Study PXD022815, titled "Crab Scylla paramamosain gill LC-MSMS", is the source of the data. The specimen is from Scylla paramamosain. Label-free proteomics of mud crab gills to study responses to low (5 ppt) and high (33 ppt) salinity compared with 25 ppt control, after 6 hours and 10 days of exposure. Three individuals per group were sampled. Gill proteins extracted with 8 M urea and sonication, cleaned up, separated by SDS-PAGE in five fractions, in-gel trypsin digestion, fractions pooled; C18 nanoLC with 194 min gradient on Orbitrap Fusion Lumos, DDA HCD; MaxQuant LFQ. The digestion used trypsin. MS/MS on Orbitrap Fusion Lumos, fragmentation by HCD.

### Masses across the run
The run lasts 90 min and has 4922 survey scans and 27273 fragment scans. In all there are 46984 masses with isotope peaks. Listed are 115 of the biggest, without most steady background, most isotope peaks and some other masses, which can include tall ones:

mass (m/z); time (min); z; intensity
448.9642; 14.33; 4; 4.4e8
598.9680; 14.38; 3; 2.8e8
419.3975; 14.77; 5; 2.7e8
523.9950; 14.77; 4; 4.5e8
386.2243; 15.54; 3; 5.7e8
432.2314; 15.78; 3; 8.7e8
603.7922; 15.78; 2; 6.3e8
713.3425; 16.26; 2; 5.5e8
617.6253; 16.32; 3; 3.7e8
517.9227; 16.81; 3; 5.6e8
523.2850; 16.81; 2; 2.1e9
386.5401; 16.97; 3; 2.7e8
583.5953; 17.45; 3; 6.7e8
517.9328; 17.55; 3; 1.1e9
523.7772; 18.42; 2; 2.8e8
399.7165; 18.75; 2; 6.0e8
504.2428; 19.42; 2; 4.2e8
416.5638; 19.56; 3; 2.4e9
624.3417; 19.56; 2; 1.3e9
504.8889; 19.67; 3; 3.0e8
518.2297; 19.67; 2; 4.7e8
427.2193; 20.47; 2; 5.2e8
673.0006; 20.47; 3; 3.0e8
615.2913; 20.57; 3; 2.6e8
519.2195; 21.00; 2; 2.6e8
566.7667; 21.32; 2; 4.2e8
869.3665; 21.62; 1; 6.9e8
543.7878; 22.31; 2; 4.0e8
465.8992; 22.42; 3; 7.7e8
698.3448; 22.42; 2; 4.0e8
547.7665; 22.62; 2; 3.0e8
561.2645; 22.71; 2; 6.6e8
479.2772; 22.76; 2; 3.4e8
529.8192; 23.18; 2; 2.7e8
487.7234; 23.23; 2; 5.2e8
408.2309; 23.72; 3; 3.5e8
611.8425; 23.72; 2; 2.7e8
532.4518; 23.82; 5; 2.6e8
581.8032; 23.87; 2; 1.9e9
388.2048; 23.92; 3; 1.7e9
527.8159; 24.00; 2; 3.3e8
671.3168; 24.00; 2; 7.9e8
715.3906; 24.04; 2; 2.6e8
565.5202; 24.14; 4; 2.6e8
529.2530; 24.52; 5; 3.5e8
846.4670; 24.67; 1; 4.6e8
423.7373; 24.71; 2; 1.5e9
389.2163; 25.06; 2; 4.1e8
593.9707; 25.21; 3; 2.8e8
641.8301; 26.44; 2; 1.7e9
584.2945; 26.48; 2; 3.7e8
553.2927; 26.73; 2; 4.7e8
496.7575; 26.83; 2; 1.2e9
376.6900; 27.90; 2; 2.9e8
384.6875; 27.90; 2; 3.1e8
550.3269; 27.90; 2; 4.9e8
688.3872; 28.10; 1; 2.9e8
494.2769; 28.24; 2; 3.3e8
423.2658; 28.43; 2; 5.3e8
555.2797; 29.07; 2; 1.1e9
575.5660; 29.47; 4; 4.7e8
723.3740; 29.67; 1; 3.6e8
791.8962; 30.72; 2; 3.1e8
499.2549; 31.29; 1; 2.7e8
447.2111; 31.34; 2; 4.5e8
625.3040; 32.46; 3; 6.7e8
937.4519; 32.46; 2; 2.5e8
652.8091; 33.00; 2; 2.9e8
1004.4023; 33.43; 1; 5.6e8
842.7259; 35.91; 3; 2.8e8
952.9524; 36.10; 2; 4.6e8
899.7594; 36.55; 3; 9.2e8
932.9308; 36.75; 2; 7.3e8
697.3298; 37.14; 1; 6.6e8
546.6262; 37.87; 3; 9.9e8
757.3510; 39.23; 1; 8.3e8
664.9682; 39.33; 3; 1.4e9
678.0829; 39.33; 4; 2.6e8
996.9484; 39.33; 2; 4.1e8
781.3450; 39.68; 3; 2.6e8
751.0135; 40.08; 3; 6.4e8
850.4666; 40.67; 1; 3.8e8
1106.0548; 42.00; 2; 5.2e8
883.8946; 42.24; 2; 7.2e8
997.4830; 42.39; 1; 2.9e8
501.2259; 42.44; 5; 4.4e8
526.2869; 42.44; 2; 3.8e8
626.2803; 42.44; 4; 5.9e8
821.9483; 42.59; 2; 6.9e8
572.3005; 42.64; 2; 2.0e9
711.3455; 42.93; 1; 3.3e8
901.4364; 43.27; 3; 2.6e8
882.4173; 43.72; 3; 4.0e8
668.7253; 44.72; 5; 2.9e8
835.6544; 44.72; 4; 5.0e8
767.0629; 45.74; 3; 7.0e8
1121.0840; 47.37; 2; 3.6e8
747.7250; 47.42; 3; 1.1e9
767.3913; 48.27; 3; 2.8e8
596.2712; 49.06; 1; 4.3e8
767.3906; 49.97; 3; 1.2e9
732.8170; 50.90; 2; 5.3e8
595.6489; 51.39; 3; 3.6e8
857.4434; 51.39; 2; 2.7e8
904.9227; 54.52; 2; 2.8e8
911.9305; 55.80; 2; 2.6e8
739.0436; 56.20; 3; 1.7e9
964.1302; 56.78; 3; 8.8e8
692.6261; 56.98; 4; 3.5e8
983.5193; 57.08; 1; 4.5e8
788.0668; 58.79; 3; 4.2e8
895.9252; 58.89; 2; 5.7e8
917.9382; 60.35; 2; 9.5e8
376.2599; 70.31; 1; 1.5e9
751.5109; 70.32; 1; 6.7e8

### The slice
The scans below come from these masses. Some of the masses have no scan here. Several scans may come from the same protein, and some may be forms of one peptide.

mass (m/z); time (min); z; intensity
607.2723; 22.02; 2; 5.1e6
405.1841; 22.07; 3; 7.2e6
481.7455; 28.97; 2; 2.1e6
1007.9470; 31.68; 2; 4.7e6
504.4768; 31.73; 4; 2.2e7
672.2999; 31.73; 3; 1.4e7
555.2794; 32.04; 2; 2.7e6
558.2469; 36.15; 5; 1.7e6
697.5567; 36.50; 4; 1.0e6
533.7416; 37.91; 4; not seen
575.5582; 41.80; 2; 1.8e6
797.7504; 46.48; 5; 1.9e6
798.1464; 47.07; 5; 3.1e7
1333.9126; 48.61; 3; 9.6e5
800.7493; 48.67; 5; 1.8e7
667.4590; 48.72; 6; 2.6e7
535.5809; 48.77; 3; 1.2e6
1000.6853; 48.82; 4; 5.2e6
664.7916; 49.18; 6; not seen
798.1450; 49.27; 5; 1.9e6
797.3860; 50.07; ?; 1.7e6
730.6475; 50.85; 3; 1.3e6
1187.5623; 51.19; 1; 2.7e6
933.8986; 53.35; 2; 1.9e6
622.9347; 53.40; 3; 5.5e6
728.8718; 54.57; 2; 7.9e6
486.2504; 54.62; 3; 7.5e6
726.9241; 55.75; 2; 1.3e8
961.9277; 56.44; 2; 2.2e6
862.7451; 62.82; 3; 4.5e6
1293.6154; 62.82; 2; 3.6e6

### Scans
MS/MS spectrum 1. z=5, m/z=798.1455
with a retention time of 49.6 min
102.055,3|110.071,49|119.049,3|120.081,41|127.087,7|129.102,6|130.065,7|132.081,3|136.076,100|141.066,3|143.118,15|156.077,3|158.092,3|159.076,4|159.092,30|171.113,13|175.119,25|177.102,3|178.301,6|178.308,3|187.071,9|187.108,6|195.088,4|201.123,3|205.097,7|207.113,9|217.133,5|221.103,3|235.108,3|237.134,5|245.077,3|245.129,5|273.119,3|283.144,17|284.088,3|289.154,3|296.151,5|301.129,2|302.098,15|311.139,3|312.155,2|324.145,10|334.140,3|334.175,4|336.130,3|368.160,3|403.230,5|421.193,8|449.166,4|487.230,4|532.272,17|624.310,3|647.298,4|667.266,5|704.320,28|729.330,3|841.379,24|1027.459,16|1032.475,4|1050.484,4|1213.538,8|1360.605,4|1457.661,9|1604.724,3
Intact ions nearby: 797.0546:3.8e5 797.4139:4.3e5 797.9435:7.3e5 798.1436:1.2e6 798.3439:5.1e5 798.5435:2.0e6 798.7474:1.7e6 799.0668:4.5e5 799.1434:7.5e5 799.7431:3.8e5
Top candidate: VAYFGEDIGM(+15.99)N(+0.98)SHHVHWHMDFPFWWHGDEIDR as its M+2 isotope (prob. 0.70) / VAYFGEDIGMNSHHVHWHM(+15.99)DFPFWWHGDEIDR as its M+3 isotope (prob. 0.10) / VAYFGEDIGM(+15.99)NSHHVHWHMDFPFWWHGDEIDR as its M+3 isotope (prob. 0.05)
Source protein: Tyrosinase copper-binding domain-containing protein (O3P69_004988, A0AAW0UDF1)
Annotation, assuming the first: Imm-Y (136.076); Imm-H (110.071); Imm-F (120.081); Imm-W (159.092); y_6 (704.320); y_1 (175.119); y_7 (841.379); int. YF-CO (283.144); y_4 (532.272); y_8 (1027.459); a_2 (143.118); int. GED (302.098); b_2 (171.113); int. HW (324.145); int. AY-CO (207.113); int. GE (187.071); y_11 (1457.661); y_7++ (421.193); y_9 (1213.538); int. FG (205.097); int. FP-CO (217.133); int. FP (245.129); y_3 (403.230); int. HV (237.134); int. HW-CO (296.151); int. GE-CO (159.076); int. FGED (449.166); b_3 (334.175); int. HG (195.088); y_5 (647.298); y_10 (1360.605); int. AY (235.108); Imm-E (102.055); int. ED (245.077); int. FG-CO (177.102); y_1-NH3 (158.092); y_11++ (729.330); int. YFG (368.160); y_12 (1604.724); y_2-NH3 (273.119); int. FGE (334.140); int. GED-H2O (284.088); int. YF (311.139)

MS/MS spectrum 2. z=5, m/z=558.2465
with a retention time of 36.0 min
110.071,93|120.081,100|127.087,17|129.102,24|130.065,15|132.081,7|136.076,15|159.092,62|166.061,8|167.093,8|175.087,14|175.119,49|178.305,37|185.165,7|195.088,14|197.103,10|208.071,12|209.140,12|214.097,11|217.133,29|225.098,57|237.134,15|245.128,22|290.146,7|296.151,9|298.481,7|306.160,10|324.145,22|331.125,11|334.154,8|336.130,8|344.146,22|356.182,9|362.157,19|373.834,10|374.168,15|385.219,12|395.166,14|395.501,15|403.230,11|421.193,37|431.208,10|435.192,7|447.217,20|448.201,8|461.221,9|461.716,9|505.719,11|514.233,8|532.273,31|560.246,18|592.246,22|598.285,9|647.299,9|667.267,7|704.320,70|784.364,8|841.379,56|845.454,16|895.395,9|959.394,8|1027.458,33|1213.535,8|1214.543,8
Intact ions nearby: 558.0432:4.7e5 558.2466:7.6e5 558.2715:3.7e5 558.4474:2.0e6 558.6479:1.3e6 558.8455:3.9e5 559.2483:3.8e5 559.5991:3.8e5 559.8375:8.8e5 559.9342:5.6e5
Top candidate: SHHVHWHM(+15.99)DFPFWWHGDEIDR (prob. 0.99)
Source protein: Tyrosinase copper-binding domain-containing protein (O3P69_004988, A0AAW0UDF1)
Annotation: Imm-F (120.081); Imm-H (110.071); y_6 (704.320); Imm-W (159.092); b_2 (225.098); y_7 (841.379); y_1 (175.119); y_7++ (421.193); y_8 (1027.458); y_4 (532.273); int. FP-CO (217.133); b_9++ (592.246); int. FP (245.128); int. HW (324.145); b_3-H2O (344.146); b_3 (362.157); b_9+++ isotope (395.501); int. HV (237.134); b_9+++ (395.166); int. HG (195.088); y_3-H2O (385.219); int. HV-CO (209.140); y_3 (403.230); y_8-NH3++ (505.719); int. PFW (431.208); int. FW-CO (306.160); a_2 (197.103); b_4 (461.221); b_5 (598.285); int. HW-CO (296.151); y_5 (647.299); b_6 (784.364); int. FW (334.154); y_9 isotope (1214.543); y_9 (1213.535); int. HG-CO (167.093); y_8++ (514.233); y_2 (290.146)

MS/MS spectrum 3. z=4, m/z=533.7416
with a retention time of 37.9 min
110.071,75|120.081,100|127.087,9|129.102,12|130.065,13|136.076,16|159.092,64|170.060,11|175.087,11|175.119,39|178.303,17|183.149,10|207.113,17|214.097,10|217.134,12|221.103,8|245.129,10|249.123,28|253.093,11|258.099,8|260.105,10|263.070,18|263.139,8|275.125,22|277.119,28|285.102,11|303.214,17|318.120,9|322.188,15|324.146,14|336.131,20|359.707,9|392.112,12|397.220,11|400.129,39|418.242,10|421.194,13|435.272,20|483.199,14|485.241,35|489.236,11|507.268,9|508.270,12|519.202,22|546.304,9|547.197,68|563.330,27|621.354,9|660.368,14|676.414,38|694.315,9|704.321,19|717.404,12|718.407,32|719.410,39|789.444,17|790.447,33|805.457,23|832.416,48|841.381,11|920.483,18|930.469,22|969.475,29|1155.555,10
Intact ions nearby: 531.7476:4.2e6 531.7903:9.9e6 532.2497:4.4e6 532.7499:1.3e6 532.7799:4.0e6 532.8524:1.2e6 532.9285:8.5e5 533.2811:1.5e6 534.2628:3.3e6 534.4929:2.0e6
Top candidate: HM(+15.99)DFPFWWHGDEIDRK (prob. 0.98)
Source protein: Tyrosinase copper-binding domain-containing protein (O3P69_004988, A0AAW0UDF1)
Annotation: Imm-F (120.081); Imm-H (110.071); b_4 (547.197); Imm-W (159.092); y_7 (832.416); b_3 (400.129); y_8++ (485.241); y_8 (969.475); a_4 (519.202); b_3-CH4SO (336.131); y_2 (303.214); b_4-CH4SO (483.199); y_5 (660.368); y_1-H2O (129.102); b_2 (285.102); y_9 (1155.555); y_3 (418.242); b_2-CH4SO (221.103)

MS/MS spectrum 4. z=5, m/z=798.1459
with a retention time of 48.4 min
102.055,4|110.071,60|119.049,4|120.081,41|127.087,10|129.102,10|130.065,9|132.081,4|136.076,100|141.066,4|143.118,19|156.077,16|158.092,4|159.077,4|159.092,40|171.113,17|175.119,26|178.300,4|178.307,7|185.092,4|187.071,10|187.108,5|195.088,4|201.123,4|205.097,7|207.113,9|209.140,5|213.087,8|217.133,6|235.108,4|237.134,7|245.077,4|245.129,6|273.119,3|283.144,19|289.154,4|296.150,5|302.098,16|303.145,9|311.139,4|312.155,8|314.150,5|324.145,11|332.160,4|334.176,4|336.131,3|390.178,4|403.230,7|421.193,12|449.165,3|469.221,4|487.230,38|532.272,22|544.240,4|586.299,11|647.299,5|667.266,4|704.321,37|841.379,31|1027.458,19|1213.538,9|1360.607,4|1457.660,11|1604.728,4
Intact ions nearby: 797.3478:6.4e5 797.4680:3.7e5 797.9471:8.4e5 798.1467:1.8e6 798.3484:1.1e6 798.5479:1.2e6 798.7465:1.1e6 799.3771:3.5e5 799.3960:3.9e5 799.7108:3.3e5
Top candidate: VAYFGEDIGMN(+0.98)SHHVHWHM(+15.99)DFPFWWHGDEIDR as its M+2 isotope (prob. 0.80) / VAYFGEDIGMNSHHVHWHM(+15.99)DFPFWWHGDEIDR as its M+3 isotope (prob. 0.05)
Source protein: Tyrosinase copper-binding domain-containing protein (O3P69_004988, A0AAW0UDF1)
Annotation, assuming the first: Imm-Y (136.076); Imm-H (110.071); Imm-F (120.081); Imm-W (159.092); y_6 (704.321); y_7 (841.379); y_1 (175.119); y_4 (532.272); y_8 (1027.458); int. YF-CO (283.144); a_2 (143.118); b_2 (171.113); int. GED (302.098); y_7++ (421.193); int. HW (324.145); y_11 (1457.660); int. GE (187.071); y_9 (1213.538); int. AY-CO (207.113); int. FG (205.097); int. HV (237.134); y_3 (403.230); int. FP-CO (217.133); int. FP (245.129); int. HW-CO (296.150); y_5 (647.299); int. HV-CO (209.140); Imm-E (102.055); int. GE-CO (159.077); int. HG (195.088); b_3 (334.176); y_1-NH3 (158.092); y_12 (1604.728); int. ED (245.077); int. YF (311.139); y_10 (1360.607); int. AY (235.108); y_2-NH3 (273.119); int. FGED (449.165)

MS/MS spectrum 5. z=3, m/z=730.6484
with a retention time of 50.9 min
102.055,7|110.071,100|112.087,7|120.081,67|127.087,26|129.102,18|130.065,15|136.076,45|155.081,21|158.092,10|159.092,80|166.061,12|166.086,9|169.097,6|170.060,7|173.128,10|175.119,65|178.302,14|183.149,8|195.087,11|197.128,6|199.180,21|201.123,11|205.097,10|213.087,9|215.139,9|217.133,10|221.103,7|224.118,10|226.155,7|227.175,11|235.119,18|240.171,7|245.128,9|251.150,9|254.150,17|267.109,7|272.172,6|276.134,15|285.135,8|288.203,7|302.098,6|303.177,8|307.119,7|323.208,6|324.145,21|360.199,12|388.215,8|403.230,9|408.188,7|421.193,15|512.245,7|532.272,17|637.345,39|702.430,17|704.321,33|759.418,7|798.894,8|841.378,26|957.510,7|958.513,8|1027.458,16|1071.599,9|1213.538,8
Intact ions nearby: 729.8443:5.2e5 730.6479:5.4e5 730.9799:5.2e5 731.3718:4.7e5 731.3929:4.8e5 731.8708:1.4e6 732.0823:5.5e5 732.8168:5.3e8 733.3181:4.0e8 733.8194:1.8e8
Relative to scan 2, this peptide measures about 597.27 Da lighter. The peaks in common include that scan's y_1, y_3, y_4, y_6, y_7, y_7++, y_8 and y_9.
Top candidate: WHM(+15.99)DFPFWWHGDEIDR (prob. 0.98)
Source protein: Tyrosinase copper-binding domain-containing protein (O3P69_004988, A0AAW0UDF1)
Annotation: Imm-H (110.071); Imm-W (159.092); Imm-F (120.081); y_1 (175.119); y_6 (704.321); y_7 (841.378); b_2 (324.145); y_4 (532.272); y_8 (1027.458); y_7++ (421.193); int. HG (195.087); y_1-NH3 (158.092); int. FP-CO (217.133); int. FP (245.128); y_3 (403.230); y_9 (1213.538); Imm-E (102.055); Imm-R-NH3 (112.087); int. GDE (302.098)

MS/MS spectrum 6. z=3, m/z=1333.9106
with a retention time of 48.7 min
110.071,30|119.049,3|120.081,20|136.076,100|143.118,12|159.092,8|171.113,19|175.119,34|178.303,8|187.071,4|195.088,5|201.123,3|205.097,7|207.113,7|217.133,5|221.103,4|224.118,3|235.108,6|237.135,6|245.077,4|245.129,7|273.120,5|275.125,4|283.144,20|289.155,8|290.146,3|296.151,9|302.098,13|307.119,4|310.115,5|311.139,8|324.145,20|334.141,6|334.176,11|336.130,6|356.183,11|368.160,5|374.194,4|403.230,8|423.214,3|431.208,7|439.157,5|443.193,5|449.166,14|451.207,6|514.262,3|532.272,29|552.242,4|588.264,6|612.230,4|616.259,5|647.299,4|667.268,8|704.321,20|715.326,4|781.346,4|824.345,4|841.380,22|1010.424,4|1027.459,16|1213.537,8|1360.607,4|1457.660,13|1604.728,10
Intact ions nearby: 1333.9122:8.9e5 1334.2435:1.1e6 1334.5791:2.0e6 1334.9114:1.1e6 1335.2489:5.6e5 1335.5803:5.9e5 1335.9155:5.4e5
Compared with scan 2, this peptide measures about 1212.51 Da heavier. Shared peaks include that scan's y_1, y_2, y_3, y_4, y_5, y_6, y_7 and y_8.
Top candidate: VAYFGEDIGM(+15.99)NSHHVHWHM(+15.99)DFPFWWHGDEIDR (prob. 0.90)
Source protein: Tyrosinase copper-binding domain-containing protein (O3P69_004988, A0AAW0UDF1)
Annotation: Imm-Y (136.076); y_1 (175.119); Imm-H (110.071); y_4 (532.272); y_7 (841.380); Imm-F (120.081); int. HW (324.145); int. YF-CO (283.144); y_6 (704.321); b_2 (171.113); y_8 (1027.459); int. FGED (449.166); y_11 (1457.660); int. GED (302.098); a_2 (143.118); b_3 (334.176); y_12 (1604.728); int. HW-CO (296.151); int. YF (311.139); y_3 (403.230); Imm-W (159.092); int. AY-CO (207.113); int. FP (245.129); int. PFW (431.208); int. FG (205.097); int. AY (235.108); int. HV (237.135); int. FGE (334.141); int. HG (195.088); y_2-NH3 (273.120); int. HGDE (439.157); int. FP-CO (217.133); int. HGD (310.115); int. YFG (368.160); int. ED (245.077); int. GE (187.071); y_5 (647.299); int. HH (275.125); int. HHV (374.194); y_7-NH3 (824.345); y_8-NH3 (1010.424); y_10 (1360.607); y_2 (290.146); int. VHW (423.214); y_4-H2O (514.262)

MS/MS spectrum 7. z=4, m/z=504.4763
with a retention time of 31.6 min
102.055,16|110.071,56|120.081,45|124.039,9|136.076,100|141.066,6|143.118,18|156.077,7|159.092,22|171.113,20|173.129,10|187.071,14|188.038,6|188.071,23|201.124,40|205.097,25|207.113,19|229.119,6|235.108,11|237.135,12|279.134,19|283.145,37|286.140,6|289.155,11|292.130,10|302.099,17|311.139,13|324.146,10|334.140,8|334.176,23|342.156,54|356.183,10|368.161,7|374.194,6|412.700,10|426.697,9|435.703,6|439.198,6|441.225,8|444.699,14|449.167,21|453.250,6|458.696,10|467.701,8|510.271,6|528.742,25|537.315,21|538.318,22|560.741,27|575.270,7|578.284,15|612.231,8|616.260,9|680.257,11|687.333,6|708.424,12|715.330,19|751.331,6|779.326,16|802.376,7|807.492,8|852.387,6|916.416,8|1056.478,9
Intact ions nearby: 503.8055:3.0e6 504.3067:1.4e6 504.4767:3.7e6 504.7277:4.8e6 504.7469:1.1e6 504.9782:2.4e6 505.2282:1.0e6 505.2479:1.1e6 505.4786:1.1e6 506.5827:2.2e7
Top candidate: VAYFGEDIGM(+15.99)NSHHVHW (prob. 0.99)
Source protein: Tyrosinase copper-binding domain-containing protein (O3P69_004988, A0AAW0UDF1)
Annotation: Imm-Y (136.076); Imm-H (110.071); y_2 (342.156); Imm-F (120.081); int. DI-CO (201.124); int. YF-CO (283.145); y_9++ (560.741); y_1 (205.097); y_9-CH4SO++ (528.742); b_3 (334.176); Imm-W (159.092); int. FGED (449.167); b_2 (171.113); int. AY-CO (207.113); a_2 (143.118); int. GED (302.099); b_14-NH3++ (779.326); Imm-E (102.055); y_4 (578.284); int. GE (187.071); int. YF (311.139); int. HV (237.135); int. AY (235.108); y_2-H2O (324.146); y_9-CH4SO (1056.478); int. FGE (334.140); y_7 (916.416); y_3 (441.225); y_6 (802.376); int. YFG (368.161); int. DI (229.119); int. AYFG (439.198); int. DIG (286.140); int. HHV (374.194)

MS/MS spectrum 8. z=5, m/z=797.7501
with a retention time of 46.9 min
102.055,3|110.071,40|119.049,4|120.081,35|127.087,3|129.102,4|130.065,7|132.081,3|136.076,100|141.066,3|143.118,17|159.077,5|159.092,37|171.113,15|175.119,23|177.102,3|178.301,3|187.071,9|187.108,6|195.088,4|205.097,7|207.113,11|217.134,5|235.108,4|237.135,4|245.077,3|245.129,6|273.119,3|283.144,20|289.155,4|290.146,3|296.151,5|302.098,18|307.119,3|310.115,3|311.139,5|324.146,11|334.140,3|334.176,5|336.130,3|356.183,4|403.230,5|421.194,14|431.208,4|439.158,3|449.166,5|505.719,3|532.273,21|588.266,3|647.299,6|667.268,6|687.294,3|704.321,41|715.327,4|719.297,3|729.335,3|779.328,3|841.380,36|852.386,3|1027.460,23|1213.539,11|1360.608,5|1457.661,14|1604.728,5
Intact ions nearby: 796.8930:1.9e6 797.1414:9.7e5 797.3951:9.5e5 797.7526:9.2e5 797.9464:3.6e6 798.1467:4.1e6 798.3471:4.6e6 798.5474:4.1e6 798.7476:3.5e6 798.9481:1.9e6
Top candidate: VAYFGEDIGMNSHHVHWHM(+15.99)DFPFWWHGDEIDR as its M+1 isotope (prob. 0.45) / VAYFGEDIGM(+15.99)NSHHVHWHMDFPFWWHGDEIDR as its M+1 isotope (prob. 0.40)
Source protein: Tyrosinase copper-binding domain-containing protein (O3P69_004988, A0AAW0UDF1)
Annotation, assuming the first: Imm-Y (136.076); y_6 (704.321); Imm-H (110.071); Imm-W (159.092); y_7 (841.380); Imm-F (120.081); y_8 (1027.460); y_1 (175.119); y_4 (532.273); int. YF-CO (283.144); int. GED (302.098); a_2 (143.118); b_2 (171.113); y_11 (1457.661); y_7++ (421.194); y_9 (1213.539); int. HW (324.146); int. AY-CO (207.113); int. GE (187.071); int. FG (205.097); int. FP (245.129); y_5 (647.299); int. FGED (449.166); int. FP-CO (217.134); int. HW-CO (296.151); y_10 (1360.608); b_3 (334.176); y_12 (1604.728); y_3 (403.230); int. GE-CO (159.077); int. YF (311.139); int. AY (235.108); int. HG (195.088); int. HV (237.135); int. PFW (431.208); y_11++ (729.335); int. ED (245.077); y_2-NH3 (273.119); int. HGDE (439.158); y_8-NH3++ (505.719); int. FG-CO (177.102); int. FGE (334.140); int. HGD (310.115); Imm-E (102.055); y_6-NH3 (687.294); y_2 (290.146)

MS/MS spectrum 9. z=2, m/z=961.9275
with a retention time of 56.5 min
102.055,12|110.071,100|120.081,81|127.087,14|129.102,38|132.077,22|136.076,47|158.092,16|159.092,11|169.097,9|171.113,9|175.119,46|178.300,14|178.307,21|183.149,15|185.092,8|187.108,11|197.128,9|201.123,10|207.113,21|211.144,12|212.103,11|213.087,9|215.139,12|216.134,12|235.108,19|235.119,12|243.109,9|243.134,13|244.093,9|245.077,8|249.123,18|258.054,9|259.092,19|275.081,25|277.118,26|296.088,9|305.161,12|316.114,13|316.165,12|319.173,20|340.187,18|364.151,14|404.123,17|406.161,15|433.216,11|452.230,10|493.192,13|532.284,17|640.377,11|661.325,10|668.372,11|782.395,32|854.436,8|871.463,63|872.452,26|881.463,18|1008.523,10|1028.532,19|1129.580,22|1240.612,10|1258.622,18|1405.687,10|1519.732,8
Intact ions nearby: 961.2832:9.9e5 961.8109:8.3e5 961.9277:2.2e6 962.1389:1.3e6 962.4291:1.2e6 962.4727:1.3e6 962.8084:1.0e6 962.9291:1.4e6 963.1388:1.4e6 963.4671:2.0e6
Top candidate: NC(+57.02)ENFETFVGNAAFFR (prob. 0.99)
Source protein: Tyrosinase copper-binding domain-containing protein (O3P69_004988, A0AAW0UDF1)
Annotation: Imm-F (120.081); y_1 (175.119); y_7 (782.395); b_2 (275.081); y_10 (1129.580); y_9 (1028.532); y_11 (1258.622); y_8 (881.463); b_3 (404.123); y_1-NH3 (158.092); Imm-E (102.055); y_2-NH3 (305.161); y_12 (1405.687); y_11-H2O (1240.612); y_3-NH3 (452.230); b_2-NH3 (258.054); int. GNA (243.109); y_13 (1519.732)

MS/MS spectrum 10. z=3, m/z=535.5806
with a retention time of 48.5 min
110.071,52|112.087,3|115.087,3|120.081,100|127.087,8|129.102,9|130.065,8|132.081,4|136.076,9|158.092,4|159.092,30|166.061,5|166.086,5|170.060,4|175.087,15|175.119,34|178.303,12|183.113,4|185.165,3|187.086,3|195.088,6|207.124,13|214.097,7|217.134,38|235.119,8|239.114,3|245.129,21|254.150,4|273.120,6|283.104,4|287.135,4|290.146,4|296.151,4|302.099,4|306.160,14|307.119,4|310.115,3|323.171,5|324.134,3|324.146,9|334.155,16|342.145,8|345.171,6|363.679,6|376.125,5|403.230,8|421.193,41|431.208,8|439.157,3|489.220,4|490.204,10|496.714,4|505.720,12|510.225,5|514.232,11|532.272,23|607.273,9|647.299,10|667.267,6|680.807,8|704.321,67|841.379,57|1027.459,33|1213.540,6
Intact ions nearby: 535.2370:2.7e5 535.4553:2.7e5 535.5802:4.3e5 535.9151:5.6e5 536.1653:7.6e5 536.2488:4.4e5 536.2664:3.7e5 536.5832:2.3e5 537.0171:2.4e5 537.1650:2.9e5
Against scan 5, the neutral mass is about 585.20 Da lighter. The peaks in common include scan 5's y_1, y_3, y_4, y_6, y_7, y_7++, y_8 and y_9.
Top candidate: FPFWWHGDEIDR (prob. 0.99)
Source protein: Tyrosinase copper-binding domain-containing protein (O3P69_004988, A0AAW0UDF1)
Annotation: Imm-F (120.081); y_6 (704.321); y_7 (841.379); Imm-H (110.071); y_7++ (421.193); a_2 (217.134); y_1 (175.119); y_8 (1027.459); Imm-W (159.092); y_4 (532.272); b_2 (245.129); int. FW (334.155); int. FW-CO (306.160); y_8-NH3++ (505.720); y_8++ (514.232); y_5 (647.299); int. WH (324.146); y_9++ (607.273); int. PFW (431.208); y_3 (403.230); y_10++ (680.807); y_9 (1213.540); int. HG (195.088); y_2-NH3 (273.120); int. WWH (510.225); int. GDE (302.099); y_2 (290.146); int. WH-CO (296.151); y_1-NH3 (158.092); int. HGD (310.115); Imm-R-NH3 (112.087); int. HGDE (439.157)

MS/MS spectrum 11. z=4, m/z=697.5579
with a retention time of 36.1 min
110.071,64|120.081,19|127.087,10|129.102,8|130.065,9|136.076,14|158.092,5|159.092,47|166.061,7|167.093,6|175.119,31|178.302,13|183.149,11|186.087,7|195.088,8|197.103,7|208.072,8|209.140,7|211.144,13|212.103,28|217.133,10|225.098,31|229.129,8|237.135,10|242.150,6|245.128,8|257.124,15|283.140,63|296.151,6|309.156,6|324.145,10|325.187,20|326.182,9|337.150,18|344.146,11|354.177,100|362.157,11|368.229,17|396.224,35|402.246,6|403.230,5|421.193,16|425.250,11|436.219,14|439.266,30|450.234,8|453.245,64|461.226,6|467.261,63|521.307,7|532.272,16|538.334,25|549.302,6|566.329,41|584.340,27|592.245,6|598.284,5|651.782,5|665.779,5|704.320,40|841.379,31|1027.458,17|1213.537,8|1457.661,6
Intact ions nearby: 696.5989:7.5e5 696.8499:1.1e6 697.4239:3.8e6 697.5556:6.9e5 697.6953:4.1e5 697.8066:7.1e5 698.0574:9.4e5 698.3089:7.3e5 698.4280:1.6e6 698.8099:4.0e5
Same neutral mass as scan 2, at another charge and at about the same time. Recurring here: scan 2's y_1, y_3, y_4, y_6, y_7, y_7++, y_8 and y_9.
Top candidate: SHHVHWHM(+15.99)DFPFWWHGDEIDR (prob. 0.98)
Source protein: Tyrosinase copper-binding domain-containing protein (O3P69_004988, A0AAW0UDF1)
Annotation: Imm-H (110.071); Imm-W (159.092); y_6 (704.320); y_1 (175.119); b_2 (225.098); y_7 (841.379); Imm-F (120.081); y_8 (1027.458); y_4 (532.272); y_7++ (421.193); b_3 (362.157); b_3-H2O (344.146); y_9 (1213.537); a_2 (197.103); b_9++ (592.245); b_4 (461.226); y_11 (1457.661); y_3 (403.230); b_5 (598.284); b_10++ (665.779); y_1-NH3 (158.092)

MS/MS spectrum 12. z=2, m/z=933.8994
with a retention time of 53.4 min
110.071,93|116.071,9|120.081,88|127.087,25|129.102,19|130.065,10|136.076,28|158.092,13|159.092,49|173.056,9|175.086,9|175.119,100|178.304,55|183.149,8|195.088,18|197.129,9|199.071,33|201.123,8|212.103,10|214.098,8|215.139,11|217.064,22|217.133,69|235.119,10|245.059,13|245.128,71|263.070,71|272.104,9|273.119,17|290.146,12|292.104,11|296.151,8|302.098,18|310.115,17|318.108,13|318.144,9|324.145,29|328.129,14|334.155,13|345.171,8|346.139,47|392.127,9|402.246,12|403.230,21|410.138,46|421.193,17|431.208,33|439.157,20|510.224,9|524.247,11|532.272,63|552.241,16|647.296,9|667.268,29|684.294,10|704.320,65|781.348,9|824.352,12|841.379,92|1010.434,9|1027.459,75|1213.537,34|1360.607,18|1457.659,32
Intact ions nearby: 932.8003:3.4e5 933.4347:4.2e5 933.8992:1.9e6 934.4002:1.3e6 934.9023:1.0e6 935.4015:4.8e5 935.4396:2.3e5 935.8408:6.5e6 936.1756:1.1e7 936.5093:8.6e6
Compared with scan 5, this peptide measures about 323.14 Da lighter. Shared peaks include scan 5's y_1, y_3, y_4, y_6, y_7, y_7++, y_8 and y_9.
Top candidate: M(+15.99)DFPFWWHGDEIDR (prob. 0.99)
Source protein: Tyrosinase copper-binding domain-containing protein (O3P69_004988, A0AAW0UDF1)
Annotation: y_1 (175.119); Imm-H (110.071); y_7 (841.379); Imm-F (120.081); y_8 (1027.459); b_2 (263.070); int. FP (245.128); int. FP-CO (217.133); y_6 (704.320); y_4 (532.272); Imm-W (159.092); b_3-CH4SO (346.139); b_3 (410.138); y_9 (1213.537); b_2-CH4SO (199.071); int. PFW (431.208); y_11 (1457.659); int. WH (324.145); y_3 (403.230); int. HGDE (439.157); y_10 (1360.607); int. GDE (302.098); int. HG (195.088); y_7++ (421.193); int. HGD (310.115); y_2-NH3 (273.119); b_2-H2O (245.059); int. FW (334.155); y_1-NH3 (158.092); y_2 (290.146); y_7-NH3 (824.352); b_3-H2O (392.127); int. GD (173.056); y_8-NH3 (1010.434); y_5 (647.296); int. WWH (510.224); int. WH-CO (296.151)

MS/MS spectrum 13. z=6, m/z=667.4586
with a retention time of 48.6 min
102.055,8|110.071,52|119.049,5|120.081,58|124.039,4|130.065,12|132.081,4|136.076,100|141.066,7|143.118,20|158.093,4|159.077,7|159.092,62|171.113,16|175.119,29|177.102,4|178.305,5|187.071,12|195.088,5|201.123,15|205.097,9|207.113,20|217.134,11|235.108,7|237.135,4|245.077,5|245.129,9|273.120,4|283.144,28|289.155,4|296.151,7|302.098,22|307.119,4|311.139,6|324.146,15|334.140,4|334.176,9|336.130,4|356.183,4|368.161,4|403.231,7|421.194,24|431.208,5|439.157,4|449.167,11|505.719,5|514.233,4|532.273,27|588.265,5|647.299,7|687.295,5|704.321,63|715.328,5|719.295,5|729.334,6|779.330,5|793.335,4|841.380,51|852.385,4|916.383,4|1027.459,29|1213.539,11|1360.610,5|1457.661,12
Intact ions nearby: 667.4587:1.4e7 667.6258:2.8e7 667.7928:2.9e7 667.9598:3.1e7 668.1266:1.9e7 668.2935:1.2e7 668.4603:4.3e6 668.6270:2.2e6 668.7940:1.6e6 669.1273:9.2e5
The same neutral mass as scan 6, at another charge and at about the same time. The peaks in common include scan 6's y_3, y_4, y_5, y_6, y_7, y_8, y_10 and y_11.
Top candidate: VAYFGEDIGM(+15.99)NSHHVHWHM(+15.99)DFPFWWHGDEIDR (prob. 0.90)
Source protein: Tyrosinase copper-binding domain-containing protein (O3P69_004988, A0AAW0UDF1)
Annotation: Imm-Y (136.076); y_6 (704.321); Imm-W (159.092); Imm-F (120.081); Imm-H (110.071); y_7 (841.380); y_1 (175.119); y_8 (1027.459); int. YF-CO (283.144); y_4 (532.273); y_7++ (421.194); int. GED (302.098); a_2 (143.118); int. AY-CO (207.113); b_2 (171.113); int. HW (324.146); int. GE (187.071); y_11 (1457.661); int. FGED (449.167); int. FP-CO (217.134); int. FP (245.129); int. FG (205.097); b_3 (334.176); Imm-E (102.055); int. HW-CO (296.151); y_5 (647.299); y_3 (403.231); int. AY (235.108); int. GE-CO (159.077); int. YF (311.139); y_11++ (729.334); b_14-NH3++ (779.330); int. HG (195.088); int. PFW (431.208); y_10 (1360.610); int. ED (245.077); y_6-NH3 (687.295); y_8-NH3++ (505.719); y_2-NH3 (273.120); int. FGE (334.140); y_8++ (514.233); int. HGDE (439.157); int. YFG (368.161); int. HV (237.135); y_1-NH3 (158.093); int. FG-CO (177.102)

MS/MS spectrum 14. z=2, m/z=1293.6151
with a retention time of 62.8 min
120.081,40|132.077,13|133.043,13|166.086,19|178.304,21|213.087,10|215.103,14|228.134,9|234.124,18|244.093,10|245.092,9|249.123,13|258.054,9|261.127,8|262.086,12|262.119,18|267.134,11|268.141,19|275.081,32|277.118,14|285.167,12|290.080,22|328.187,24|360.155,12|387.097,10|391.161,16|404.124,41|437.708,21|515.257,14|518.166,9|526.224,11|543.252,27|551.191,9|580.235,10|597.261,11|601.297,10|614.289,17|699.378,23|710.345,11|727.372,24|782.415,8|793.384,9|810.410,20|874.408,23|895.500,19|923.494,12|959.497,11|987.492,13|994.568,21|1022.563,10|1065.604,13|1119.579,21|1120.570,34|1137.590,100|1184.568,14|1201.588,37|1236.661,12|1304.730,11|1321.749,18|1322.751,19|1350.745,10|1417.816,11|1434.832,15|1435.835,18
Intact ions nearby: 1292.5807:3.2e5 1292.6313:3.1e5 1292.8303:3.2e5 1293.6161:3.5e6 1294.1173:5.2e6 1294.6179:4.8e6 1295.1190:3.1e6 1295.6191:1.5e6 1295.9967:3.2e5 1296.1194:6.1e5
Top candidate: QREEALM(+15.99)LVDVLLNC(+57.02)ENFETF (prob. 0.90)
Source protein: Tyrosinase copper-binding domain-containing protein (O3P69_004988, A0AAW0UDF1)
Annotation: b_10-CH4SO (1137.590); int. NC(+57.02)E (404.124); Imm-F (120.081); b_10 (1201.588); b_4 (543.252); int. LVD (328.187); b_6 (727.372); b_7 (874.408); a_6 (699.378); b_7-CH4SO (810.410); y_1 (166.086); b_2-NH3 (268.141); b_5 (614.289); int. ENF (391.161); b_10-NH3 (1184.568); a_4 (515.257); y_2-H2O (249.123); Imm-C(cam) (133.043); b_8 (987.492); b_2 (285.167); b_8-CH4SO (923.494); b_11-CH4SO (1236.661); b_5-NH3 (597.261); y_2 (267.134); a_8 (959.497); b_6-NH3 (710.345); b_4-NH3 (526.224); b_9-CH4SO (1022.563); b_10++ (601.297); int. C(+57.02)ENF (551.191); int. NC(+57.02)EN (518.166)

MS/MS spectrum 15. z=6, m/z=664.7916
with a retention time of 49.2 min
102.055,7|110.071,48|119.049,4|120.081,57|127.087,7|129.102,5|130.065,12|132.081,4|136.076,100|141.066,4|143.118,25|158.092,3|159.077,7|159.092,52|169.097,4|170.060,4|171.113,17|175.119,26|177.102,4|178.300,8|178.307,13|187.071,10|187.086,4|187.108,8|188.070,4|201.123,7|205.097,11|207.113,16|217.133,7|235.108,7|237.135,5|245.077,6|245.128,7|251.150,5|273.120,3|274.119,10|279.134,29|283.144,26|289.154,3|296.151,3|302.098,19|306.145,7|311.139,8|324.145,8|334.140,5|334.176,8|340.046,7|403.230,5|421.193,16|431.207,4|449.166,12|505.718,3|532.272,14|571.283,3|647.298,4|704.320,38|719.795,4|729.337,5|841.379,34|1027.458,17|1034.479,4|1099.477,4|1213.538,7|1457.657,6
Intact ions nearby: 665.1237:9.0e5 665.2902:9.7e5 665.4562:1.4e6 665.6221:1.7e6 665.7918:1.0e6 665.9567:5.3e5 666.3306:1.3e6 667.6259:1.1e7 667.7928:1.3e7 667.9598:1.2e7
Against scan 13, this peptide measures about 16.00 Da lighter. The peaks in common include scan 13's y_4, y_5, y_6, y_7, y_7++, y_8, y_11 and y_11++.
Top candidate: VAYFGEDIGM(+15.99)NSHHVHWHMDFPFWWHGDEIDR (prob. 0.65) / VAYFGEDIGMNSHHVHWHM(+15.99)DFPFWWHGDEIDR (prob. 0.25)
Source protein: Tyrosinase copper-binding domain-containing protein (O3P69_004988, A0AAW0UDF1)
Annotation, assuming the first: Imm-Y (136.076); Imm-F (120.081); Imm-W (159.092); Imm-H (110.071); y_6 (704.320); y_7 (841.379); int. YF-CO (283.144); y_1 (175.119); a_2 (143.118); int. GED (302.098); b_2 (171.113); y_8 (1027.458); int. AY-CO (207.113); y_7++ (421.193); y_4 (532.272); int. FGED (449.166); int. FG (205.097); int. GE (187.071); int. HW (324.145); b_3 (334.176); int. YF (311.139); int. GE-CO (159.077); Imm-E (102.055); int. FP-CO (217.133); int. FP (245.128); int. AY (235.108); y_11 (1457.657); int. ED (245.077); int. HV (237.135); y_3 (403.230); int. FGE (334.140); y_11++ (729.337); int. PFW (431.207); y_5 (647.298); int. FG-CO (177.102); b_10 (1099.477); int. HW-CO (296.151); y_1-NH3 (158.092); y_8-NH3++ (505.718); y_2-NH3 (273.120)

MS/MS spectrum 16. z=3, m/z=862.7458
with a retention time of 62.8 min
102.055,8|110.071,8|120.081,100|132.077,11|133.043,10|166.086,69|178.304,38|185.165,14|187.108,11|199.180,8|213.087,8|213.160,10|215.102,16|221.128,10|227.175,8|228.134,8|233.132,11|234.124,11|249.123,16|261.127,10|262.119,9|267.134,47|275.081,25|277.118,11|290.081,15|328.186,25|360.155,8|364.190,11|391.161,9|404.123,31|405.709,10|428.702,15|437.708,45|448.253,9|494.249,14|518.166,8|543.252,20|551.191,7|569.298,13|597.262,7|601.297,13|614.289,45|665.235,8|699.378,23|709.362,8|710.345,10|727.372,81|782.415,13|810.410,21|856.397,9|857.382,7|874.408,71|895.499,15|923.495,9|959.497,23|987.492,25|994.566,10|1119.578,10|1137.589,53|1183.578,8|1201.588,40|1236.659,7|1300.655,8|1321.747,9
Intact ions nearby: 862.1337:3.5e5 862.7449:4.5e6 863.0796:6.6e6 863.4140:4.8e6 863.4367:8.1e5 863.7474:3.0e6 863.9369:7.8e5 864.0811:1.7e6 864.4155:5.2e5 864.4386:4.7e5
The same neutral mass as scan 14, at another charge and at about the same time. The peaks in common include that scan's b_5, b_6, b_7, b_8, b_10, b_10++, y_1 and y_2.
Top candidate: QREEALM(+15.99)LVDVLLNC(+57.02)ENFETF (prob. 0.90)
Source protein: Tyrosinase copper-binding domain-containing protein (O3P69_004988, A0AAW0UDF1)
Annotation: Imm-F (120.081); b_6 (727.372); b_7 (874.408); y_1 (166.086); b_10-CH4SO (1137.589); y_2 (267.134); b_5 (614.289); b_7++ (437.708); b_10 (1201.588); int. NC(+57.02)E (404.123); b_8 (987.492); int. LVD (328.186); int. NC(+57.02) (275.081); a_8 (959.497); a_6 (699.378); b_7-CH4SO (810.410); b_4 (543.252); y_2-H2O (249.123); int. VD (215.102); int. C(+57.02)E (290.081); b_7-H2O++ (428.702); b_8++ (494.249); int. LV-CO (185.165); b_10++ (601.297); b_6++ (364.190); int. LM(+15.99)-CO (233.132); int. VD-CO (187.108); int. FE (277.118); int. NF-CO (234.124); b_6-NH3 (710.345); int. LM(+15.99) (261.127); Imm-C(cam) (133.043); int. LV (213.160); int. NF (262.119); b_8-CH4SO (923.495); b_7-H2O (856.397); int. ENF (391.161); Imm-E (102.055); b_6-H2O (709.362); b_11 (1300.655); int. NC(+57.02)EN (518.166); b_10-H2O (1183.578); int. LL (227.175); int. LN (228.134); int. LL-CO (199.180); b_7-NH3 (857.382); int. C(+57.02)ENF (551.191); b_11-CH4SO (1236.659); b_5-NH3 (597.262)

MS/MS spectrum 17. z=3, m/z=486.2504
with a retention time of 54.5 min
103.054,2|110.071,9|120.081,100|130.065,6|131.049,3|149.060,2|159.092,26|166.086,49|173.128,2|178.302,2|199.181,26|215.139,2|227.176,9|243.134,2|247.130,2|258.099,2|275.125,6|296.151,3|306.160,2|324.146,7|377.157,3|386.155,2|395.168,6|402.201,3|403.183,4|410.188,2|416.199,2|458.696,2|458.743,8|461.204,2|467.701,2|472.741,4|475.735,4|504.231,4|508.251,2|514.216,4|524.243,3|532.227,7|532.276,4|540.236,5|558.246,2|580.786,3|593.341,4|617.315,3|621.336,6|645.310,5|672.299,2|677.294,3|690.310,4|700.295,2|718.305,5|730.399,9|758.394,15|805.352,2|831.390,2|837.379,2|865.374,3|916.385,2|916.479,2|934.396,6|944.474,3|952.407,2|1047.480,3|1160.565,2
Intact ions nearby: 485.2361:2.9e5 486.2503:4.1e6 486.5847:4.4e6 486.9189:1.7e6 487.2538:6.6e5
Top candidate: LLEQHHWFSLF (prob. 0.98)
Source protein: Tyrosinase copper-binding domain-containing protein (O3P69_004988, A0AAW0UDF1)
Annotation: Imm-F (120.081); y_1 (166.086); Imm-W (159.092); a_2 (199.181); b_6 (758.394); a_6 (730.399); Imm-H (110.071); b_2 (227.176); int. EQHH (532.227); int. HW (324.146); int. HH (275.125); b_5 (621.336); int. EQH (395.168); a_5 (593.341); int. QHH (403.183); b_7++ (472.741); int. HW-CO (296.151); b_9-H2O++ (580.786); b_7 (944.474); int. EQH-H2O (377.157); int. HH-CO (247.130); int. LE-CO (215.139); int. LE (243.134); int. LEQH (508.251); int. HWFS (558.246); b_9-H2O (1160.565); int. HHW (461.204); a_7 (916.479)

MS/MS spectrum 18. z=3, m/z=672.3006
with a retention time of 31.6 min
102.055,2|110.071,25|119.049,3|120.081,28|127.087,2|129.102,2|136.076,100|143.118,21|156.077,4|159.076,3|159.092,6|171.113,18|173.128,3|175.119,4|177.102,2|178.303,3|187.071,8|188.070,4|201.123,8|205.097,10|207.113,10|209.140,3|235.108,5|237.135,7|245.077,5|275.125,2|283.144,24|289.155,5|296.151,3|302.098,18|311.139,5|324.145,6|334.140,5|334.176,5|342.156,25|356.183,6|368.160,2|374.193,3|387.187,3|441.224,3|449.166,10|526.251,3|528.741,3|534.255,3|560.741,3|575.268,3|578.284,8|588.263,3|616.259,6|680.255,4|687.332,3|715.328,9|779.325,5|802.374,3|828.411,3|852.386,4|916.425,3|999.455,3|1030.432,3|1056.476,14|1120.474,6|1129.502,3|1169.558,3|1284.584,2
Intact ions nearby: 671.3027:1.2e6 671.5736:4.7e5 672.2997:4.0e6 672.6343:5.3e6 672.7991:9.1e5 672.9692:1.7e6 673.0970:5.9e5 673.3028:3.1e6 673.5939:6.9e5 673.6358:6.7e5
The same neutral mass as scan 7, in a different charge state and at about the same time. Shared peaks include scan 7's b_3, y_1, y_2, y_3, y_4, y_6, y_7 and y_9++.
Top candidate: VAYFGEDIGM(+15.99)NSHHVHW (prob. 0.99)
Source protein: Tyrosinase copper-binding domain-containing protein (O3P69_004988, A0AAW0UDF1)
Annotation: Imm-Y (136.076); Imm-F (120.081); Imm-H (110.071); y_2 (342.156); int. YF-CO (283.144); a_2 (143.118); b_2 (171.113); int. GED (302.098); y_9-CH4SO (1056.476); int. FGED (449.166); int. AY-CO (207.113); y_1 (205.097); int. GE (187.071); y_4 (578.284); int. HV (237.135); y_9 (1120.474); y_2-H2O (324.145); Imm-W (159.092); b_14-NH3++ (779.325); int. YF (311.139); int. ED (245.077); int. AY (235.108); int. FGE (334.140); b_3 (334.176); y_9-CH4SO++ (528.741); y_3 (441.224); int. GE-CO (159.076); y_7 (916.425); y_6 (802.374); y_8-CH4SO (999.455); int. HHV (374.193); y_10-CH4SO (1169.558); int. HV-CO (209.140); y_9++ (560.741); int. YFG (368.160); int. HH (275.125); Imm-E (102.055); y_11-CH4SO (1284.584)

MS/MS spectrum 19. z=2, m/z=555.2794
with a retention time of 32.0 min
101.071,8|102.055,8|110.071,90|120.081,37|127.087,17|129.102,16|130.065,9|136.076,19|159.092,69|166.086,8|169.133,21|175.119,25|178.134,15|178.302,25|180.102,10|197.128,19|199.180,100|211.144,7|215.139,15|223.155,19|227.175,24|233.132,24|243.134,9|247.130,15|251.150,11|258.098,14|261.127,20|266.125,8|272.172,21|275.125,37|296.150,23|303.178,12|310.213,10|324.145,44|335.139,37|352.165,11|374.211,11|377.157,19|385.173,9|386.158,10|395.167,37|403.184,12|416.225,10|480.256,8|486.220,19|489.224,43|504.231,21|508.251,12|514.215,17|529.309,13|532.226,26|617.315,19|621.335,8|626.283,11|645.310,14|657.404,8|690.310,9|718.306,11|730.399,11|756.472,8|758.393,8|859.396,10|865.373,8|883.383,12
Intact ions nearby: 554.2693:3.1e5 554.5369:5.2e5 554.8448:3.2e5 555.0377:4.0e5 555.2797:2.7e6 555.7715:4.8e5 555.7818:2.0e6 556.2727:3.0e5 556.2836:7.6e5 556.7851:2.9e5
Compared with scan 17, the neutral mass is about 347.19 Da lighter. Shared peaks include that scan's b_2, b_5, b_6 and y_1.
Top candidate: LLEQHHWF (prob. 0.70)
Source protein: Tyrosinase copper-binding domain-containing protein (O3P69_004988, A0AAW0UDF1), if the peptide is right
Annotation: a_2 (199.180); Imm-H (110.071); Imm-W (159.092); y_3 (489.224); Imm-F (120.081); int. EQH (395.167); int. EQHH (532.226); b_2 (227.175); int. EQH-H2O (377.157); int. QHH (403.184); y_6 (883.383); int. LEQH (508.251); y_2 (352.165); y_4 (626.283); a_6 (730.399); Imm-E (102.055); y_1 (166.086); y_6-H2O (865.373); b_6 (758.393); Imm-Q (101.071); b_5 (621.335)

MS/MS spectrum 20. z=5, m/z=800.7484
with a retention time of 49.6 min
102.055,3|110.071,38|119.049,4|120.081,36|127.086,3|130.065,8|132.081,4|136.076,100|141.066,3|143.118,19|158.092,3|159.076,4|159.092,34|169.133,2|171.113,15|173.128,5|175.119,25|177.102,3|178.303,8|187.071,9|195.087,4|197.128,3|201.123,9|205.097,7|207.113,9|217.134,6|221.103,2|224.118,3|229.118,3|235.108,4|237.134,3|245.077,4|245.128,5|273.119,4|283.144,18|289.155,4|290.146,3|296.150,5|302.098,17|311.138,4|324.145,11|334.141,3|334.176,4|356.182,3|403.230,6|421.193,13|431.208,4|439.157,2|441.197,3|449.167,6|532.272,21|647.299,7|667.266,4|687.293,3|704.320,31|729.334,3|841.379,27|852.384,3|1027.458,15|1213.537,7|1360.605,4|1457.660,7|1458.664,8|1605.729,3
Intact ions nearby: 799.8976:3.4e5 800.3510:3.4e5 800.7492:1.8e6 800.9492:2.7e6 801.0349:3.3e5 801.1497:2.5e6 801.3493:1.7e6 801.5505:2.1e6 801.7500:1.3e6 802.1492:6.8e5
The same neutral mass as scan 13, in a different charge state. Recurring here: scan 13's y_5, y_6, y_7, y_7++, y_8, y_10, y_11 and y_11++.
Top candidate: VAYFGEDIGM(+15.99)NSHHVHWHM(+15.99)DFPFWWHGDEIDR (prob. 0.90)
Source protein: Tyrosinase copper-binding domain-containing protein (O3P69_004988, A0AAW0UDF1)
Annotation: Imm-Y (136.076); Imm-H (110.071); Imm-F (120.081); Imm-W (159.092); y_6 (704.320); y_7 (841.379); y_1 (175.119); y_4 (532.272); a_2 (143.118); int. YF-CO (283.144); int. GED (302.098); b_2 (171.113); y_8 (1027.458); y_7++ (421.193); int. HW (324.145); int. DI-CO (201.123); int. AY-CO (207.113); int. GE (187.071); y_11 isotope (1458.664); int. FG (205.097); y_5 (647.299); y_11 (1457.660); int. FP-CO (217.134); int. FGED (449.167); y_3 (403.230); int. FP (245.128); int. HW-CO (296.150); b_3 (334.176); int. HG (195.087); int. GE-CO (159.076); int. AY (235.108); int. ED (245.077); int. PFW (431.208); int. YF (311.138); y_10 (1360.605); y_2-NH3 (273.119); int. HV (237.134); y_2 (290.146); int. FGE (334.141); y_11++ (729.334); y_1-NH3 (158.092); int. DI (229.118); Imm-E (102.055); int. FG-CO (177.102); y_6-NH3 (687.293); int. HGDE (439.157)

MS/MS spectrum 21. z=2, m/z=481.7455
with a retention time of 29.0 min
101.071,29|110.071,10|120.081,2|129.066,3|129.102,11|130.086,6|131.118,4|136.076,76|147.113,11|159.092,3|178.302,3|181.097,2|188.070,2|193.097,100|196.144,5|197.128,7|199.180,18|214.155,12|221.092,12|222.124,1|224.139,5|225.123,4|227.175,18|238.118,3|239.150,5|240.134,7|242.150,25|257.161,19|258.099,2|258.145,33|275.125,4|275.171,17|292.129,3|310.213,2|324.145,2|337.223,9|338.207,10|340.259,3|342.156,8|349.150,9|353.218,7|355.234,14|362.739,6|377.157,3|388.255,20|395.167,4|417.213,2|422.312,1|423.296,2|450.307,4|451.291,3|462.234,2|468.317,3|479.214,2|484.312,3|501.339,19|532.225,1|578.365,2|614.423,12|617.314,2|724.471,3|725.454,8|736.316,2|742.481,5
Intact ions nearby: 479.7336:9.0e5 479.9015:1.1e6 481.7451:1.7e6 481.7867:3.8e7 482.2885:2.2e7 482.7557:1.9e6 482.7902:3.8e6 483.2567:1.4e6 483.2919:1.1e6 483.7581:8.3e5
Top candidate: no reliable match

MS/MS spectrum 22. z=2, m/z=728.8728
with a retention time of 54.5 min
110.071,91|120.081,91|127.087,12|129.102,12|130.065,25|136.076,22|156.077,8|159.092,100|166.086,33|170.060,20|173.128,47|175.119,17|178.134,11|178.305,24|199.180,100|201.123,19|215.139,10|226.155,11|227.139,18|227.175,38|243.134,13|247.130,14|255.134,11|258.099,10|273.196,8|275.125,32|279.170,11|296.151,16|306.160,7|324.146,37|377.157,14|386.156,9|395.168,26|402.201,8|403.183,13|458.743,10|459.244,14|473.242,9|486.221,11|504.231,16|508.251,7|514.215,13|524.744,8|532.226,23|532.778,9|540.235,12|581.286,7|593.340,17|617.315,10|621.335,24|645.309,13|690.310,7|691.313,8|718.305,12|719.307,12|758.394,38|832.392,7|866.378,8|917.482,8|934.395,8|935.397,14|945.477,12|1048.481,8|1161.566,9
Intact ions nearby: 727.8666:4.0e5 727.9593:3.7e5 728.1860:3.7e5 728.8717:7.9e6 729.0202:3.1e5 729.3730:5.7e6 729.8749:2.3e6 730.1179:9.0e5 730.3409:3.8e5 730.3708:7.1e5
Top candidate: LLEQHHWFSLF (prob. 0.45)
Source protein: Tyrosinase copper-binding domain-containing protein (O3P69_004988, A0AAW0UDF1), if the peptide is right
Annotation: Imm-W (159.092); a_2 (199.180); Imm-F (120.081); Imm-H (110.071); int. SL-CO (173.128); b_6 (758.394); b_2 (227.175); int. HW (324.146); y_1 (166.086); int. HH (275.125); int. EQH (395.168); b_5 (621.335); int. EQHH (532.226); int. SL (201.123); a_5 (593.340); int. HW-CO (296.151); int. EQH-H2O (377.157); int. HH-CO (247.130); int. QHH (403.183); int. LE (243.134); y_2 (279.170); int. LE-CO (215.139); int. LEQH (508.251)

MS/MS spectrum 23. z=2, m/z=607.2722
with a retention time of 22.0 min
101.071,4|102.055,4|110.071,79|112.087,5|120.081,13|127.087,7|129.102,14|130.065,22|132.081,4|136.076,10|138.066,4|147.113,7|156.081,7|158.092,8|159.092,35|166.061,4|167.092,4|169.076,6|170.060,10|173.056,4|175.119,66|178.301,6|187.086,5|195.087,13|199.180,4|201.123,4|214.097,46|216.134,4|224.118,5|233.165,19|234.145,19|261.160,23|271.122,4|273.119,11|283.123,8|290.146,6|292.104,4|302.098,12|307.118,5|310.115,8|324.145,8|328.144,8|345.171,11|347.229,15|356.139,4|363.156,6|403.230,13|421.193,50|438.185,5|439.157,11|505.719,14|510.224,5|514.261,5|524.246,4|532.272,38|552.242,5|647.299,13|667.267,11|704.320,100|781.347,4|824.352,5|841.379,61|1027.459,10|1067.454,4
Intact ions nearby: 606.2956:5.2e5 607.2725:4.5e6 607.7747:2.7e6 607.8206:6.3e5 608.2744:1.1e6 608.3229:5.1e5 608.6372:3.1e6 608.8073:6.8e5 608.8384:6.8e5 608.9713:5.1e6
Against scan 10, the neutral mass is about 391.19 Da lighter. Recurring here: scan 10's y_2, y_3, y_4, y_5, y_6, y_7, y_7++ and y_8.
Top candidate: WWHGDEIDR (prob. 0.99)
Source protein: Tyrosinase copper-binding domain-containing protein (O3P69_004988, A0AAW0UDF1)
Annotation: y_6 (704.320); Imm-H (110.071); y_1 (175.119); y_7 (841.379); y_7++ (421.193); y_4 (532.272); Imm-W (159.092); y_8-NH3++ (505.719); y_5 (647.299); y_3 (403.230); int. HG (195.087); int. GDE (302.098); a_2 (345.171); y_2-NH3 (273.119); int. HGDE (439.157); y_8 (1027.459); y_1-NH3 (158.092); int. WH (324.145); int. HGD (310.115); y_2 (290.146); y_7-NH3 (824.352); y_4-H2O (514.261); b_3 (510.224); Imm-R-NH3 (112.087); Imm-E (102.055); int. HG-CO (167.092); int. GD (173.056)

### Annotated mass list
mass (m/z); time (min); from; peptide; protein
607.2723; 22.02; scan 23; WWHGDEIDR; Tyrosinase copper-binding domain-containing protein (A0AAW0UDF1)
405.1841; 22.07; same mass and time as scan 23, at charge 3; WWHGDEIDR; Tyrosinase copper-binding domain-containing protein (A0AAW0UDF1)
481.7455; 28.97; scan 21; no label; -
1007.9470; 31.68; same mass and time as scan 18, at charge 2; VAYFGEDIGM(+15.99)NSHHVHW; Tyrosinase copper-binding domain-containing protein (A0AAW0UDF1)
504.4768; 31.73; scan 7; VAYFGEDIGM(+15.99)NSHHVHW; Tyrosinase copper-binding domain-containing protein (A0AAW0UDF1)
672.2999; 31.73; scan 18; VAYFGEDIGM(+15.99)NSHHVHW; Tyrosinase copper-binding domain-containing protein (A0AAW0UDF1)
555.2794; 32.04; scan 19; LLEQHHWF (uncertain); Tyrosinase copper-binding domain-containing protein (A0AAW0UDF1), if the peptide is right
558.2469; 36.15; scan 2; SHHVHWHM(+15.99)DFPFWWHGDEIDR; Tyrosinase copper-binding domain-containing protein (A0AAW0UDF1)
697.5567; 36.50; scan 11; SHHVHWHM(+15.99)DFPFWWHGDEIDR; Tyrosinase copper-binding domain-containing protein (A0AAW0UDF1)
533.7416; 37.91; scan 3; HM(+15.99)DFPFWWHGDEIDRK; Tyrosinase copper-binding domain-containing protein (A0AAW0UDF1)
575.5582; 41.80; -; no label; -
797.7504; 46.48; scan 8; VAYFGEDIGMNSHHVHWHM(+15.99)DFPFWWHGDEIDR as its M+1 isotope (site uncertain); Tyrosinase copper-binding domain-containing protein (A0AAW0UDF1)
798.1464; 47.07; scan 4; VAYFGEDIGMN(+0.98)SHHVHWHM(+15.99)DFPFWWHGDEIDR as its M+2 isotope (uncertain); Tyrosinase copper-binding domain-containing protein (A0AAW0UDF1)
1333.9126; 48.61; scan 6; VAYFGEDIGM(+15.99)NSHHVHWHM(+15.99)DFPFWWHGDEIDR; Tyrosinase copper-binding domain-containing protein (A0AAW0UDF1)
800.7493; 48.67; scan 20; VAYFGEDIGM(+15.99)NSHHVHWHM(+15.99)DFPFWWHGDEIDR; Tyrosinase copper-binding domain-containing protein (A0AAW0UDF1)
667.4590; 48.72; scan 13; VAYFGEDIGM(+15.99)NSHHVHWHM(+15.99)DFPFWWHGDEIDR; Tyrosinase copper-binding domain-containing protein (A0AAW0UDF1)
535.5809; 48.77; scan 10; FPFWWHGDEIDR; Tyrosinase copper-binding domain-containing protein (A0AAW0UDF1)
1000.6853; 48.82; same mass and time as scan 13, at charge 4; VAYFGEDIGM(+15.99)NSHHVHWHM(+15.99)DFPFWWHGDEIDR; Tyrosinase copper-binding domain-containing protein (A0AAW0UDF1)
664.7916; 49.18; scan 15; VAYFGEDIGM(+15.99)NSHHVHWHMDFPFWWHGDEIDR (site uncertain); Tyrosinase copper-binding domain-containing protein (A0AAW0UDF1)
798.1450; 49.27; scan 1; VAYFGEDIGM(+15.99)N(+0.98)SHHVHWHMDFPFWWHGDEIDR as its M+2 isotope (modification uncertain); Tyrosinase copper-binding domain-containing protein (A0AAW0UDF1)
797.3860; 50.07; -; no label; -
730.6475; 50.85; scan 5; WHM(+15.99)DFPFWWHGDEIDR; Tyrosinase copper-binding domain-containing protein (A0AAW0UDF1)
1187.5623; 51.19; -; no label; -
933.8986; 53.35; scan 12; M(+15.99)DFPFWWHGDEIDR; Tyrosinase copper-binding domain-containing protein (A0AAW0UDF1)
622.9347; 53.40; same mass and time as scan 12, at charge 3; M(+15.99)DFPFWWHGDEIDR; Tyrosinase copper-binding domain-containing protein (A0AAW0UDF1)
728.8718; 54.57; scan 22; LLEQHHWFSLF (only a guess); Tyrosinase copper-binding domain-containing protein (A0AAW0UDF1), if the peptide is right
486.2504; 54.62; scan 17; LLEQHHWFSLF; Tyrosinase copper-binding domain-containing protein (A0AAW0UDF1)
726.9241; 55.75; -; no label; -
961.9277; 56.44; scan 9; NC(+57.02)ENFETFVGNAAFFR; Tyrosinase copper-binding domain-containing protein (A0AAW0UDF1)
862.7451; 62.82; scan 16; QREEALM(+15.99)LVDVLLNC(+57.02)ENFETF; Tyrosinase copper-binding domain-containing protein (A0AAW0UDF1)
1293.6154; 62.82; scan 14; QREEALM(+15.99)LVDVLLNC(+57.02)ENFETF; Tyrosinase copper-binding domain-containing protein (A0AAW0UDF1)

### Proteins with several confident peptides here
- Scans 1, 2, 3, 4, 5, 6, 7, 8, 9, 10, 11, 12, 13, 14, 15, 16, 17, 18, 20 and 23: 11 peptides of Tyrosinase copper-binding domain-containing protein (O3P69_004988, A0AAW0UDF1). These scans cover residues 81-91, 95-123 and 197-229 of its 834 residues. Scans 19 and 22 may belong here too.